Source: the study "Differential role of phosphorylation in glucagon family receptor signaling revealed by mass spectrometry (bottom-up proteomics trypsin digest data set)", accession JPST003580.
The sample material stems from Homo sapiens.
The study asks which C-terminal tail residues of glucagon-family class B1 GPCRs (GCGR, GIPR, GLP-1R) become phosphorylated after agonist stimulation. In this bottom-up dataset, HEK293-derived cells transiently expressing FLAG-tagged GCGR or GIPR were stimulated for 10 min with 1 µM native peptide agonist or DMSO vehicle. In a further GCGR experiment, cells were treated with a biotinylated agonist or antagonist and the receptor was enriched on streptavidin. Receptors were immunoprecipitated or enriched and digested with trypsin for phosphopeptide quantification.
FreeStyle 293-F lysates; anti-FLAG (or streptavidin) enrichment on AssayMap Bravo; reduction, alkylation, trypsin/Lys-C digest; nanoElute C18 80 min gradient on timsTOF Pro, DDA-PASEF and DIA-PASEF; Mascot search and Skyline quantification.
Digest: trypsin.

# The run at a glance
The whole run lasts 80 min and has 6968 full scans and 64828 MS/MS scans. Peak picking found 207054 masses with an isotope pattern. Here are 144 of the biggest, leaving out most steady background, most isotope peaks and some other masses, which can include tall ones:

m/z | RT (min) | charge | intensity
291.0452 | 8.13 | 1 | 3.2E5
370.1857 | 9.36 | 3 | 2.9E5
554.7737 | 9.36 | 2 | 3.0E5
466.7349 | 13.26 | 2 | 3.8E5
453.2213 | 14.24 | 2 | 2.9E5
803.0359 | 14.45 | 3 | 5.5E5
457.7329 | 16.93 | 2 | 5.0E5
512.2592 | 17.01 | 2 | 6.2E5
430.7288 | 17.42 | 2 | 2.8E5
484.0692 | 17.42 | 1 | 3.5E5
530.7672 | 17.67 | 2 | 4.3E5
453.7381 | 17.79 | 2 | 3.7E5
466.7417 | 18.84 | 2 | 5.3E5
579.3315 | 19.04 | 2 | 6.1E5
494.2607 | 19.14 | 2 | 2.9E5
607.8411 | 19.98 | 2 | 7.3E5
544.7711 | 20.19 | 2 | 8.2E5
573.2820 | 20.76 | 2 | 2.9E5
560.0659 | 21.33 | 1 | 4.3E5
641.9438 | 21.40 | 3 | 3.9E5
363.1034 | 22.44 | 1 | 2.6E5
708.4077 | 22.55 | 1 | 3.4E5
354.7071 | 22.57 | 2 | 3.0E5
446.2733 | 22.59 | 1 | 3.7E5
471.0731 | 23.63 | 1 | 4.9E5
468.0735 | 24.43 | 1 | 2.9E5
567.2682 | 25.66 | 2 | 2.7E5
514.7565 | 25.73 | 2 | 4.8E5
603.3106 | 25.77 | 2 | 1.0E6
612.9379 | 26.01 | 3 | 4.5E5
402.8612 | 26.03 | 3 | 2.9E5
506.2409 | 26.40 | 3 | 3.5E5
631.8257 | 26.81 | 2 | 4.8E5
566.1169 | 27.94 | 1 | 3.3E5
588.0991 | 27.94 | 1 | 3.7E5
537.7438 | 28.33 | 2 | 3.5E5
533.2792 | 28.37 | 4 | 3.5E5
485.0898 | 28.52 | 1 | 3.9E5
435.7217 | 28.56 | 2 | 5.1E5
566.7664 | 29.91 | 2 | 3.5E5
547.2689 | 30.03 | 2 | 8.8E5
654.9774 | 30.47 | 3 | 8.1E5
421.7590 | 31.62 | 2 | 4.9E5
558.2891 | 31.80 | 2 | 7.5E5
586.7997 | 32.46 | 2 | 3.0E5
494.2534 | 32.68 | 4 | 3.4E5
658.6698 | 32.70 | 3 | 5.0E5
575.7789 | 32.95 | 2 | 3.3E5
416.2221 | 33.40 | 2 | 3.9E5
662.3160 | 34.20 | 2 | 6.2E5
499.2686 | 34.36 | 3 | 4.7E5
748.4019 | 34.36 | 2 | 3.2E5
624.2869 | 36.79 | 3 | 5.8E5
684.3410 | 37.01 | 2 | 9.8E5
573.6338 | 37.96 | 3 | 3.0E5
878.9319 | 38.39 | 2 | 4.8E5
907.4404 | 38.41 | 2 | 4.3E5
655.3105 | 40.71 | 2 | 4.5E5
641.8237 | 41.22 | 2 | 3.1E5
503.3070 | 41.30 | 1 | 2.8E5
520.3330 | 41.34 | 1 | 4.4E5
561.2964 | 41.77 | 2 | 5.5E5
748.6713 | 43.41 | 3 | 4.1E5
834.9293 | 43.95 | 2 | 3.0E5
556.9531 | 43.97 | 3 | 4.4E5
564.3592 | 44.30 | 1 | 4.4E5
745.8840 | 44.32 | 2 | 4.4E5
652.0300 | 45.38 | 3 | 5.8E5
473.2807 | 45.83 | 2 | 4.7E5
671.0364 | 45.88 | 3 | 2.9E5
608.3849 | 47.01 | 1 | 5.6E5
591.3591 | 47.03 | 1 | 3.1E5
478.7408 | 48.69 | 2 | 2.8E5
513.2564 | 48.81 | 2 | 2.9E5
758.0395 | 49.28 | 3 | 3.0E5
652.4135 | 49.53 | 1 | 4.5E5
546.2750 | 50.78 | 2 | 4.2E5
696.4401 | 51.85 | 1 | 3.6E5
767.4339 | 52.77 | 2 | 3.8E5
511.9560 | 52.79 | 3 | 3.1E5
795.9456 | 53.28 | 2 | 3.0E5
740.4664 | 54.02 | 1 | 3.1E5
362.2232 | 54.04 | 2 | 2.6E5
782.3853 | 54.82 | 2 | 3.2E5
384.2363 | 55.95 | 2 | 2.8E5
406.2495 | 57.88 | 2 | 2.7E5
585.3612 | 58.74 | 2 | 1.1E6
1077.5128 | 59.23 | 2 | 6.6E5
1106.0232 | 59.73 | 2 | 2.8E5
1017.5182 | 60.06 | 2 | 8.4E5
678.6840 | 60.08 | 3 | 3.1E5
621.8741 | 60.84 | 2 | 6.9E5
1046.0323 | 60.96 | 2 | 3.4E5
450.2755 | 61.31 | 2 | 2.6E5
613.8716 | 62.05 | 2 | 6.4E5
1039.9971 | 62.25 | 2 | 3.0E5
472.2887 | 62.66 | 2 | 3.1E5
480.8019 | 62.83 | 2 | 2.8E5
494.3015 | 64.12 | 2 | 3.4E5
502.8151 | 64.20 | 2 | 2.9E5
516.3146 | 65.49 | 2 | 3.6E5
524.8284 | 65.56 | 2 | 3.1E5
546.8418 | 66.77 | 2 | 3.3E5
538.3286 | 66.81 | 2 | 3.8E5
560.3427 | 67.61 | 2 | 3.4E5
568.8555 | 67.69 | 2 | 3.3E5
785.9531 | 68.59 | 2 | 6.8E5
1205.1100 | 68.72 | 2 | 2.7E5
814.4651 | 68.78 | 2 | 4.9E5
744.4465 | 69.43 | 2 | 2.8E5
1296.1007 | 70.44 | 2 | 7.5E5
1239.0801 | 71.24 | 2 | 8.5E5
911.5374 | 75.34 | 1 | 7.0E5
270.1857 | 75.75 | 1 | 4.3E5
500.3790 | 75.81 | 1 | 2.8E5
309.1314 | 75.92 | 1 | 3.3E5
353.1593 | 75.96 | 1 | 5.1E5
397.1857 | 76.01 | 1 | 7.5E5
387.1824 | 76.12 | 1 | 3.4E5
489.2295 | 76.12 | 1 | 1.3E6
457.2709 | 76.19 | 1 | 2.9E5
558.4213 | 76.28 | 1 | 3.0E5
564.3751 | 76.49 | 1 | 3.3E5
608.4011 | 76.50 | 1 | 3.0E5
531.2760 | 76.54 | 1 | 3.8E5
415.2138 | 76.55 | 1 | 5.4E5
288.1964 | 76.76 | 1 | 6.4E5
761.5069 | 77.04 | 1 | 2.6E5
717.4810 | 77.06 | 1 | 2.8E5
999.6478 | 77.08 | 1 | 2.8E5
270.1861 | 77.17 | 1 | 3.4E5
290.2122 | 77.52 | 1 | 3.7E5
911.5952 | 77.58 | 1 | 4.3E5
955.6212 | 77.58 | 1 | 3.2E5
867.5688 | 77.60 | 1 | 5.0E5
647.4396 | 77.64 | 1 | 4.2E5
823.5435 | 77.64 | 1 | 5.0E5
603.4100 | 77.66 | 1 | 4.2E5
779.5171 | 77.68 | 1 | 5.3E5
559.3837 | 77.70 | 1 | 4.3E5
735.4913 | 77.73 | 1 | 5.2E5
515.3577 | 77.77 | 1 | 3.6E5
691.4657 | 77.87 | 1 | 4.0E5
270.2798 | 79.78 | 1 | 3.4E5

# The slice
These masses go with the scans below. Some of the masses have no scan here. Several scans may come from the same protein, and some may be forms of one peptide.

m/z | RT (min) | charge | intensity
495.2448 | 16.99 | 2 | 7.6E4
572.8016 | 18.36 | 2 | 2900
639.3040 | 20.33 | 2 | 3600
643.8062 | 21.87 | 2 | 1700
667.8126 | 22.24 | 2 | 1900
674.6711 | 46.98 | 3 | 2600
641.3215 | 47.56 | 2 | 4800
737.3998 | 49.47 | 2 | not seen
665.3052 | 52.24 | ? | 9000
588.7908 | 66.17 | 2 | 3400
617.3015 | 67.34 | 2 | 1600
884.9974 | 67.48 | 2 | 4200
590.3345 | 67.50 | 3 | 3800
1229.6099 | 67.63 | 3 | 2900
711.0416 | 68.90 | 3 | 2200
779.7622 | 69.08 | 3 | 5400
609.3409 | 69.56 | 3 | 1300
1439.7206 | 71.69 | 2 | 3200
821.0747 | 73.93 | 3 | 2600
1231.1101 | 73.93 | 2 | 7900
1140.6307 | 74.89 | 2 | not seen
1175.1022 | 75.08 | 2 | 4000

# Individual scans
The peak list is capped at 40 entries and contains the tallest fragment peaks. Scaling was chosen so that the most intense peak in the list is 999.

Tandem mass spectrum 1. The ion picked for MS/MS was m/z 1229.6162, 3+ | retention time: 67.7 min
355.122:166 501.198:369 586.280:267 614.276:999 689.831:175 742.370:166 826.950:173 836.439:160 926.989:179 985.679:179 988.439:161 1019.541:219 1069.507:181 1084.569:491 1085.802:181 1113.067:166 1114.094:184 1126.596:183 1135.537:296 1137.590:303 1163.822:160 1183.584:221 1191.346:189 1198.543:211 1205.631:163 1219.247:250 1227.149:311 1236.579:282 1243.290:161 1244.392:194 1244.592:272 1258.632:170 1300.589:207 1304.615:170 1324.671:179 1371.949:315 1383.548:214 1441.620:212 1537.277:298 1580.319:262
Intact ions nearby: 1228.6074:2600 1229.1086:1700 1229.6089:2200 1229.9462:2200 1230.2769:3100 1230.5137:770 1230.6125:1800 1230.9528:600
Peak identities:
b3-NH3: 355.12
b4: 501.20
a5: 586.28
b5: 614.28
y19(2+): 1069.51
b20(2+): 1084.57
b21(2+): 1113.07
y10: 1236.58
b12: 1324.67
y28(2+): 1537.28
Ranked matches:
1. [+57.0215]-AQDEIPALSVSRPQTGLSFLGPEPEDLEDLYSR (unlikely, 35%)

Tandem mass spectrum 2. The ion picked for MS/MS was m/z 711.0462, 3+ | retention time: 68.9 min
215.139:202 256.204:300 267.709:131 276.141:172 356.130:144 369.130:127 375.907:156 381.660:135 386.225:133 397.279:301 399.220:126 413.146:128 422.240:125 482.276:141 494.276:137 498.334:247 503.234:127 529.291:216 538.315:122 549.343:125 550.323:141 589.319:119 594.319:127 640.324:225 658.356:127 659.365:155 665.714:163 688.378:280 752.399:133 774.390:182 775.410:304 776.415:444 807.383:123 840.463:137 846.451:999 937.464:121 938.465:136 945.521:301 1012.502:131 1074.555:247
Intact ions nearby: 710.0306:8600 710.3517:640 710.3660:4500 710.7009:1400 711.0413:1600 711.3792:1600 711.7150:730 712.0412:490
Peak identities:
internal LT: 215.14
a2: 256.20
b3: 397.28
b4: 498.33
y4: 589.32
b5: 658.36
y5: 688.38
y6: 775.41
b7-H2O: 840.46
y7: 846.45
y8: 945.52
y9: 1074.56
Ranked matches:
1. [+57.0215]-LLLTC[+57.0215]LSQAEVASVWVER (likely, 70%)

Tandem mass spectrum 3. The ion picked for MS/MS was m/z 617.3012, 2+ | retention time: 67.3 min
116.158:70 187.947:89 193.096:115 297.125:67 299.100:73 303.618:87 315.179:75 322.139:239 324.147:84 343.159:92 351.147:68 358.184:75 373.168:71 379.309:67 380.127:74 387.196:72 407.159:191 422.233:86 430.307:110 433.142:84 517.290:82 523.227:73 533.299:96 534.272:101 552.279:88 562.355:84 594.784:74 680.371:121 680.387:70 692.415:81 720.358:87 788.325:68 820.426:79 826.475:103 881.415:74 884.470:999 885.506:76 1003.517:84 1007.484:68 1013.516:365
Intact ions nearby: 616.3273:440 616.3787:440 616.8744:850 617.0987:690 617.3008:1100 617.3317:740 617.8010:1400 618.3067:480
Peak identities:
a1: 193.10
y2-H2O: 315.18
a2: 322.14
b3: 407.16
y4: 533.30
internal FSLW: 534.27
y5: 680.37
b6: 788.33
y7: 884.47
y8: 1013.52
Ranked matches:
1. [+57.0215]-YEGFFSLWK (probable, 85%)

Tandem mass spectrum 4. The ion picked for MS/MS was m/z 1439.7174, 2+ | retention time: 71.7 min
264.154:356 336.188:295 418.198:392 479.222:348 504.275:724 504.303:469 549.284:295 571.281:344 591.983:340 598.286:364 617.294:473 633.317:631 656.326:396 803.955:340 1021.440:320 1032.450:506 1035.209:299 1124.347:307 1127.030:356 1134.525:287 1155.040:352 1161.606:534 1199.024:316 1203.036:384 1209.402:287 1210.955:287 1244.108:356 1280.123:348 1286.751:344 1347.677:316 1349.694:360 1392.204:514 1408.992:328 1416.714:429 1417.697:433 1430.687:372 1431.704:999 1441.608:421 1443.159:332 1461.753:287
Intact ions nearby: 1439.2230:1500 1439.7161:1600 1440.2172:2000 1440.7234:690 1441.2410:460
Peak identities:
y4: 504.28
y5: 633.32
b11: 1021.44
b12: 1134.53
y12: 1416.71
prec-NH3(2+): 1430.69
b15: 1461.75
Ranked matches:
1. SVTTSASGSENLTLIQQEVDALEELSR with an M+1 precursor (unlikely, 35%)
2. SVTTSASGSENLTLIQ[+0.9840]QEVDALEELSR (unlikely, 10%)
3. SVTTSASGSENLTLIQQ[+0.9840]EVDALEELSR (unlikely, 10%)

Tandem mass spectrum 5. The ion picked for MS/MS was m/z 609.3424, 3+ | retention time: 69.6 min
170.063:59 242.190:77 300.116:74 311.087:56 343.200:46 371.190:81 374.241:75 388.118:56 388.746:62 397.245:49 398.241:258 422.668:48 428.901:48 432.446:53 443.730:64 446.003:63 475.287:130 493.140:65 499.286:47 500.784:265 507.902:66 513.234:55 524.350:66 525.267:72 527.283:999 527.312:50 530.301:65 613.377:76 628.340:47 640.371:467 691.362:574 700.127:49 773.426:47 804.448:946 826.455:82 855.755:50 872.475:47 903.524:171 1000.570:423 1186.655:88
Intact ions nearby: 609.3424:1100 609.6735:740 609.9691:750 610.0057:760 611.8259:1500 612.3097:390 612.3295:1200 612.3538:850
Peak identities:
a2: 242.19
internal IQE: 371.19
y3: 374.24
internal PVLS: 397.25
b3: 398.24
y4: 475.29
a4: 499.29
y9(2+): 500.78
b4: 527.28
b5: 640.37
y6: 691.36
y7: 804.45
b6: 826.46
y8: 903.52
y9: 1000.57
y10: 1186.66
Ranked matches:
1. [+57.0215]-VIQEIWPVLSETLNK (likely, 75%)

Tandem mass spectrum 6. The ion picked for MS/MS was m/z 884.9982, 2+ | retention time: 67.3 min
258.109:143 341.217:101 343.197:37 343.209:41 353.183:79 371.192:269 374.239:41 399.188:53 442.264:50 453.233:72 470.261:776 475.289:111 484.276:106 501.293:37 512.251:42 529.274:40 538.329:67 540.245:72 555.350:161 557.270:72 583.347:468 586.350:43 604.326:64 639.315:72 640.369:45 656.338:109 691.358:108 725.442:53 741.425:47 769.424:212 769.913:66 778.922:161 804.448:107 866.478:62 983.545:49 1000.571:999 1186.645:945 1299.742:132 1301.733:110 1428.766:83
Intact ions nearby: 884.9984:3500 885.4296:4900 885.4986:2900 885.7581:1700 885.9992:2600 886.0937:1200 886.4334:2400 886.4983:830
Peak identities:
internal QE: 258.11
b3: 341.22
internal IQE-H2O: 353.18
internal IQE: 371.19
y3: 374.24
a4: 442.26
b4-NH3: 453.23
b4: 470.26
y4: 475.29
internal IQEI: 484.28
a5: 555.35
internal QEIW: 557.27
b5: 583.35
y5: 604.33
y6: 691.36
a6: 741.43
b6: 769.42
y13-H2O(2+): 769.91
y13(2+): 778.92
y7: 804.45
b7: 866.48
y9-NH3: 983.55
y9: 1000.57
y10: 1186.65
y11: 1299.74
y12: 1428.77
Ranked matches:
1. VIQEIWPVLSETLNK (confident, 99%)

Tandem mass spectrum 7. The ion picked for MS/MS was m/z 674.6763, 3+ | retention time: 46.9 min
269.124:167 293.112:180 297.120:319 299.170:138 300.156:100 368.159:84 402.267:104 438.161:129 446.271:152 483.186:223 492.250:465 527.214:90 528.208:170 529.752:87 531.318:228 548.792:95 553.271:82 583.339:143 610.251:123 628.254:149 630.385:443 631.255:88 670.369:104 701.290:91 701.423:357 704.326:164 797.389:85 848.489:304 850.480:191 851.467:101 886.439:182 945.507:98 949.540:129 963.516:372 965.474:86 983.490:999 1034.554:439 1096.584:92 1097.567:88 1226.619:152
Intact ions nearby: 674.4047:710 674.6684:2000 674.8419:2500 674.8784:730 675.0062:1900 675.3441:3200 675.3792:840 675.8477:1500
Peak identities:
b2: 299.17
y4: 446.27
y9(2+): 492.25
internal SFYE: 527.21
y10(2+): 548.79
internal FYEL: 553.27
y5: 583.34
y6: 670.37
b6: 797.39
y8: 886.44
y9-H2O: 965.47
y9: 983.49
y10: 1096.58
Ranked matches:
1. [+57.0215]-IQTSFYELPTDSHASLR (possible, 40%)

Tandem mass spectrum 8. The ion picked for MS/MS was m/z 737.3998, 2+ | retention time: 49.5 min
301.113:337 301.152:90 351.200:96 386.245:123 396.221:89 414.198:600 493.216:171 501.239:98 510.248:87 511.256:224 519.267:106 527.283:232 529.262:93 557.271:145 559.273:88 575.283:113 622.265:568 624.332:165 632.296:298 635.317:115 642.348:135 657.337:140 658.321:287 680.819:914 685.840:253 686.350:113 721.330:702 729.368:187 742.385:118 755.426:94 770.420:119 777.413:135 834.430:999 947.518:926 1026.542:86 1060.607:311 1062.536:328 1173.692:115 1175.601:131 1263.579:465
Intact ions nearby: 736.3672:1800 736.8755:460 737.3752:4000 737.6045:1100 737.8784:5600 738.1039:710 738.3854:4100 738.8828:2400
Peak identities:
b2: 301.11
b3: 414.20
b4-NH3: 510.25
b4: 527.28
y7: 777.41
y8: 834.43
y9: 947.52
y10: 1060.61
y11: 1173.69
Ranked matches:
1. [+57.0215]-DQLLLGPTYATPK (unlikely, 35%)

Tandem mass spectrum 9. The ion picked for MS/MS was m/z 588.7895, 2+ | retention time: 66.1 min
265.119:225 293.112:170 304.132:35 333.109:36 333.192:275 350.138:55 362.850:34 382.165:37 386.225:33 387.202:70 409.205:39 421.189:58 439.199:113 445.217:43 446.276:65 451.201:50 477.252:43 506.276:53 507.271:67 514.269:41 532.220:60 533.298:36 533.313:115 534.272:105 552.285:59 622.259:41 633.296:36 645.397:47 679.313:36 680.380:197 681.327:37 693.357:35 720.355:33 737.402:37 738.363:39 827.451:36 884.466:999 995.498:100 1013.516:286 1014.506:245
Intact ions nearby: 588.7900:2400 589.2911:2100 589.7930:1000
Relative to scan 3, the neutral mass is about 57.02 Da lighter. The peaks in common include scan 3's y5, y7 and y8. Moved by the same mass: that scan's b3 to 350.14.
Peak identities:
a2: 265.12
b2: 293.11
y2: 333.19
b3: 350.14
internal SLW: 387.20
internal GFFS: 439.20
y3: 446.28
y4: 533.31
internal FSLW: 534.27
y5: 680.38
y6: 827.45
y7: 884.47
y8-H2O: 995.50
y8: 1013.52
Ranked matches:
1. YEGFFSLWK (confident, 99%)

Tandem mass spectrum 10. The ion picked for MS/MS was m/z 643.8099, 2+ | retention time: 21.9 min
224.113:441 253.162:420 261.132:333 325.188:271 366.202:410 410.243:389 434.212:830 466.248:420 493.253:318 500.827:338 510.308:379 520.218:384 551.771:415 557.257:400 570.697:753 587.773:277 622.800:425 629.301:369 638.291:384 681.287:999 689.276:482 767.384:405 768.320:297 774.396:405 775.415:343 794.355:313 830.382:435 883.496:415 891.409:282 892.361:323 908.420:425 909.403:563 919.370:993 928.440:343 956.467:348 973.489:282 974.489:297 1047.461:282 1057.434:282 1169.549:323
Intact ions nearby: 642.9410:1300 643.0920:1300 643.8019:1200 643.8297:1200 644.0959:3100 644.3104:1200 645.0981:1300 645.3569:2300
Peak identities:
y3: 434.21
b4: 493.25
y5: 681.29
y6: 794.36
y7: 908.42
Ranked matches:
1. [+57.0215]-AIHNIC[+57.0215]SVC[+57.0215]R (unlikely, 20%)
2. AIH[+57.0215]NIC[+57.0215]SVC[+57.0215]R (unlikely, 15%)
The site of the modification is ambiguous.

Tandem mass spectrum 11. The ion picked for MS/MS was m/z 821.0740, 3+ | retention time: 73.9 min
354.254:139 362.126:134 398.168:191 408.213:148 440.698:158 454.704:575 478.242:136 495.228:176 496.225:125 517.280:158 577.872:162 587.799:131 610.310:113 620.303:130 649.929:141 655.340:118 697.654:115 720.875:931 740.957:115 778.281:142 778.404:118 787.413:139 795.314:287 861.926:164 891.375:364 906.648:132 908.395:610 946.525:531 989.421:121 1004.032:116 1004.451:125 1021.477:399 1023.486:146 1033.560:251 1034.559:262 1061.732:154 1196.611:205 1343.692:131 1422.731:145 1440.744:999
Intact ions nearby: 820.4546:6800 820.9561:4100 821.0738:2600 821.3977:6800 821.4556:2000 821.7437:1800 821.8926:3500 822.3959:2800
Peak identities:
internal PFYS: 495.23
y9(2+): 517.28
y12(2+): 720.88
b7-NH3: 778.28
b7: 795.31
b8-NH3: 891.38
b8: 908.40
y8: 946.53
b9-NH3: 1004.45
b9: 1021.48
y9: 1033.56
y9 13C: 1034.56
y10: 1196.61
y11: 1343.69
y12-H2O: 1422.73
y12: 1440.74
Ranked matches:
1. C[+57.0215]SSAFQNLLPFYSPVVEDFIK (probable, 90%)

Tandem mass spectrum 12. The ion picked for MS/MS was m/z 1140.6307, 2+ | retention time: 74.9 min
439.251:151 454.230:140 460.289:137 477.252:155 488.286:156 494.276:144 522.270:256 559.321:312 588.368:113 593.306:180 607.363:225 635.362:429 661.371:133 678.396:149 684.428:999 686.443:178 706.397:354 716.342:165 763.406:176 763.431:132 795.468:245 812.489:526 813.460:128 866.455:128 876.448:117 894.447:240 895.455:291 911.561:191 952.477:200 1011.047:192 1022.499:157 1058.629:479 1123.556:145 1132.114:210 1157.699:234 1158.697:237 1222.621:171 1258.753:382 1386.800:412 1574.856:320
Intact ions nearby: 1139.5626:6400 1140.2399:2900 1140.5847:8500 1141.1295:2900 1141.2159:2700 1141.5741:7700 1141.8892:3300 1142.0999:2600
Peak identities:
internal QPLD: 454.23
a5: 494.28
b5: 522.27
a6: 607.36
b6: 635.36
a7: 678.40
y6: 684.43
b7: 706.40
b8: 763.41
y7-NH3: 795.47
y7: 812.49
a9: 866.46
b9-H2O: 876.45
b9: 894.45
y8: 911.56
b11: 1022.50
y9: 1058.63
b12: 1123.56
prec-NH3(2+): 1132.11
y10: 1157.70
y10 13C: 1158.70
b13: 1222.62
y11: 1258.75
y13: 1386.80
y15: 1574.86
Ranked matches:
1. FLFGGLAGMGATVFVQPLDLVK (confident, 99%)

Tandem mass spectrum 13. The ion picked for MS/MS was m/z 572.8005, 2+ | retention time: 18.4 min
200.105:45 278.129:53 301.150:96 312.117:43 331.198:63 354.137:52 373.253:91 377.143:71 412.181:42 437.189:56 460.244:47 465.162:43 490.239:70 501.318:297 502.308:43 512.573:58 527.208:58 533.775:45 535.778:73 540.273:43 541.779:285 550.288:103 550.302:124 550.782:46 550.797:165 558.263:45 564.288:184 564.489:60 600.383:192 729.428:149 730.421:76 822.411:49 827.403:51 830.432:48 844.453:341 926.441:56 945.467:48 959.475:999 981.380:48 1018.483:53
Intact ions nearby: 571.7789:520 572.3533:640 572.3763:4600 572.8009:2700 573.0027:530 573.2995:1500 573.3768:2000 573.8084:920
Peak identities:
b2: 301.15
y3: 373.25
y4: 501.32
b4-H2O: 527.21
prec-NH3(2+): 564.29
y5: 600.38
y6: 729.43
y7: 844.45
y8: 959.48
Ranked matches:
1. [+57.0215]-KDDEVQVVR (probable, 90%)

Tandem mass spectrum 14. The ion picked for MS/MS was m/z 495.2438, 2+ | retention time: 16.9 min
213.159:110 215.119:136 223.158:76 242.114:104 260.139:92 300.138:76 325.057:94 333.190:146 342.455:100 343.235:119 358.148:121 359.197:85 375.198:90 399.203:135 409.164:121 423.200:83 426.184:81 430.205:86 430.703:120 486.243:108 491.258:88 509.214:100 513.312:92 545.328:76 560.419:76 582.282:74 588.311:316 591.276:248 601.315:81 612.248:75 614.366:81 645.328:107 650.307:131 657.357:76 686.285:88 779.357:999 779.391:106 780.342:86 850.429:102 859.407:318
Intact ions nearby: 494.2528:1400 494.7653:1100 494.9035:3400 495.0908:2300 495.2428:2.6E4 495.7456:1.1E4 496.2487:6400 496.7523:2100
Peak identities:
y5: 375.20
y8: 588.31
y9: 645.33
Ranked matches:
1. ASGAGGVGGGGGGK with an M+1 precursor (possible, 60%)
2. DIDGMNKPV with an M+1 precursor (unlikely, 15%)
More than one peptide fits the precursor and some of the fragments.

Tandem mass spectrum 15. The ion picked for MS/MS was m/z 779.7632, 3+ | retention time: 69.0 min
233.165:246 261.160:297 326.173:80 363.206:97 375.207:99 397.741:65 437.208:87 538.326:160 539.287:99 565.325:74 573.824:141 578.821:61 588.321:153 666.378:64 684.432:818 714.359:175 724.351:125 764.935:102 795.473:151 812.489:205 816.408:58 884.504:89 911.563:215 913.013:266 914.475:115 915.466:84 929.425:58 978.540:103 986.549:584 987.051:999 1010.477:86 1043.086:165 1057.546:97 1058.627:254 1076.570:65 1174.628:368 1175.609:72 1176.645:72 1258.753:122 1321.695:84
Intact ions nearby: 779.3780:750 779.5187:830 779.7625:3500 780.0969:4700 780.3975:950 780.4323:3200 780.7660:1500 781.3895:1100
Peak identities: none made
Ranked matches: no reliable match

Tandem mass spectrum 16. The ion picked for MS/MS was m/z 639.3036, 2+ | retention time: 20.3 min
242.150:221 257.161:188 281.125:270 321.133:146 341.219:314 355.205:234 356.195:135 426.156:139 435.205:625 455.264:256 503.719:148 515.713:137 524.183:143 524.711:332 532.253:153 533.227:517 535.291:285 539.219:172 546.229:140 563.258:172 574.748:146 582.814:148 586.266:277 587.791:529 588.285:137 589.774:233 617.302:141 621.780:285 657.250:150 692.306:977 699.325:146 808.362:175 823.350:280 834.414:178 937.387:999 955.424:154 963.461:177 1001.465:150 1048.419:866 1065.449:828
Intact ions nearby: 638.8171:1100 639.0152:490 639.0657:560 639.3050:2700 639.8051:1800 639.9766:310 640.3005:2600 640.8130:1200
Peak identities:
internal LQ: 242.15
y2-H2O: 257.16
b3: 341.22
internal LQN: 356.20
y3: 435.21
b4: 455.26
y8-NH3(2+): 524.71
y8(2+): 533.23
y4-NH3: 546.23
y4: 563.26
y9(2+): 589.77
y5: 692.31
y6: 823.35
y7: 937.39
y8-NH3: 1048.42
y8: 1065.45
Ranked matches:
1. VLQNMEQC[+57.0215]QK (confident, 99%)

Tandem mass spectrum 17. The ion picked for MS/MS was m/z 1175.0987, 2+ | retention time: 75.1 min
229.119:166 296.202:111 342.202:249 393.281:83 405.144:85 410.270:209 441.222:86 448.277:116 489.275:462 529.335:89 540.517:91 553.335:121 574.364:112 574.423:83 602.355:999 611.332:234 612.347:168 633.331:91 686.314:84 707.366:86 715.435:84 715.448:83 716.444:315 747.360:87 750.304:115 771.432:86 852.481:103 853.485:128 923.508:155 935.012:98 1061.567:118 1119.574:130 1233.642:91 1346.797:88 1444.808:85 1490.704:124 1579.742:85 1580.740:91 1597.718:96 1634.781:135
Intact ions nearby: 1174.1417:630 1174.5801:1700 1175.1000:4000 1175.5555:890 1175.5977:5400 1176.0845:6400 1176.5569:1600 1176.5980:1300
Peak identities:
b2: 229.12
b3: 342.20
internal GSME: 405.14
y4: 448.28
b4: 489.28
b5: 602.36
y5: 611.33
b6: 715.44
y7: 852.48
y8: 923.51
b10: 1119.57
y12: 1490.70
Ranked matches:
1. DLIFLIGSMEC[+57.0215]FAQLYSTLK (confident, 99%)

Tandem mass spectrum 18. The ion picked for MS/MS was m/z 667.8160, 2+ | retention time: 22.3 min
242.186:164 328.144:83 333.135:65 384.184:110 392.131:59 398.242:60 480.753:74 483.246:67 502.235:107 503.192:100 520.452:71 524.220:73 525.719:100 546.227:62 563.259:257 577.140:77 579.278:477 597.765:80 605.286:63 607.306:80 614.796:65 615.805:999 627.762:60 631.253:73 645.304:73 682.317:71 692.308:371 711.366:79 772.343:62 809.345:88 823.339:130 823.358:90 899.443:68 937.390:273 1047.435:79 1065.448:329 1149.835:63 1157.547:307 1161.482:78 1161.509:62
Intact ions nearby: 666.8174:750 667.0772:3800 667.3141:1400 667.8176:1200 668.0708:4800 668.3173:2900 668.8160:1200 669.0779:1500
Compared with scan 16, this peptide measures about 57.02 Da heavier. The peaks in common include scan 16's y4, y5, y6, y7 and y8. Moved by the same mass: that scan's b3 to 398.24.
Peak identities:
a2: 242.19
b3: 398.24
internal QNME: 503.19
y8-H2O(2+): 524.22
y4-NH3: 546.23
y4: 563.26
y5: 692.31
y6: 823.34
y7: 937.39
y8-H2O: 1047.44
y8: 1065.45
y9-NH3: 1161.51
Ranked matches:
1. [+57.0215]-VLQNMEQC[+57.0215]QK (likely, 75%)

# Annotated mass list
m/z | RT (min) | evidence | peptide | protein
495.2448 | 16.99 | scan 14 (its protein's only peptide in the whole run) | ASGAGGVGGGGGGK with an M+1 precursor (uncertain) | NUP153, if the peptide is right (rests on one peptide)
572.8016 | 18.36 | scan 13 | [+57.0215]-KDDEVQVVR | RPL26 (or a close relative)
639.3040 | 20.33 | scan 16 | VLQNMEQC[+57.0215]QK | SAAL1
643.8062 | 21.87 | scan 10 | [+57.0215]-AIHNIC[+57.0215]SVC[+57.0215]R (only a guess) | TNPO3, if the peptide is right
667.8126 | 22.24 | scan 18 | [+57.0215]-VLQNMEQC[+57.0215]QK (uncertain) | SAAL1, if the peptide is right
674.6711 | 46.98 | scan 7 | [+57.0215]-IQTSFYELPTDSHASLR (only a guess) | TNPO3, if the peptide is right
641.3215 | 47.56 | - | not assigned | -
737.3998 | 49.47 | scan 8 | [+57.0215]-DQLLLGPTYATPK (only a guess) | HADHB, if the peptide is right
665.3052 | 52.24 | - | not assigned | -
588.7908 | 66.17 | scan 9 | YEGFFSLWK | SLC25A11
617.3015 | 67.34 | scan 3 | [+57.0215]-YEGFFSLWK | SLC25A11
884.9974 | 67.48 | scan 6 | VIQEIWPVLSETLNK | TNPO3
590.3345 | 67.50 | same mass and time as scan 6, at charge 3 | VIQEIWPVLSETLNK | TNPO3
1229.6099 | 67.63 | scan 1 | [+57.0215]-AQDEIPALSVSRPQTGLSFLGPEPEDLEDLYSR (only a guess) | PSMC4, if the peptide is right
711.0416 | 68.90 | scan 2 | [+57.0215]-LLLTC[+57.0215]LSQAEVASVWVER (uncertain) | SAAL1, if the peptide is right
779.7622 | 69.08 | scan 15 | not assigned | -
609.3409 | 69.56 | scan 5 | [+57.0215]-VIQEIWPVLSETLNK (uncertain) | TNPO3, if the peptide is right
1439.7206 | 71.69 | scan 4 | SVTTSASGSENLTLIQQEVDALEELSR with an M+1 precursor (only a guess) | GPR89A, if the peptide is right
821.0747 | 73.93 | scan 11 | C[+57.0215]SSAFQNLLPFYSPVVEDFIK | SAAL1
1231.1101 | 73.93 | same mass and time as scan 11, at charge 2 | C[+57.0215]SSAFQNLLPFYSPVVEDFIK | SAAL1
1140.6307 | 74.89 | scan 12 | FLFGGLAGMGATVFVQPLDLVK | SLC25A11
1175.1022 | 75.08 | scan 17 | DLIFLIGSMEC[+57.0215]FAQLYSTLK | TNPO3

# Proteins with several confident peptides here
- Scans 3, 9 and 12: 2 peptides of Mitochondrial 2-oxoglutarate/malate carrier protein (SLC25A11, Q02978). These scans cover residues 25-46 and 272-280 of its 314 residues.
- Scans 6 and 17: 2 peptides of Transportin-3 (TNPO3, Q9Y5L0). These scans cover residues 409-428 and 637-651 of its 923 residues. Scans 5, 7 and 10 may belong here too.
- Scans 11 and 16: 2 peptides of Protein SAAL1 (SAAL1, Q96ER3). These scans cover residues 359-368 and 430-450 of its 474 residues. Scans 2 and 18 may belong here too.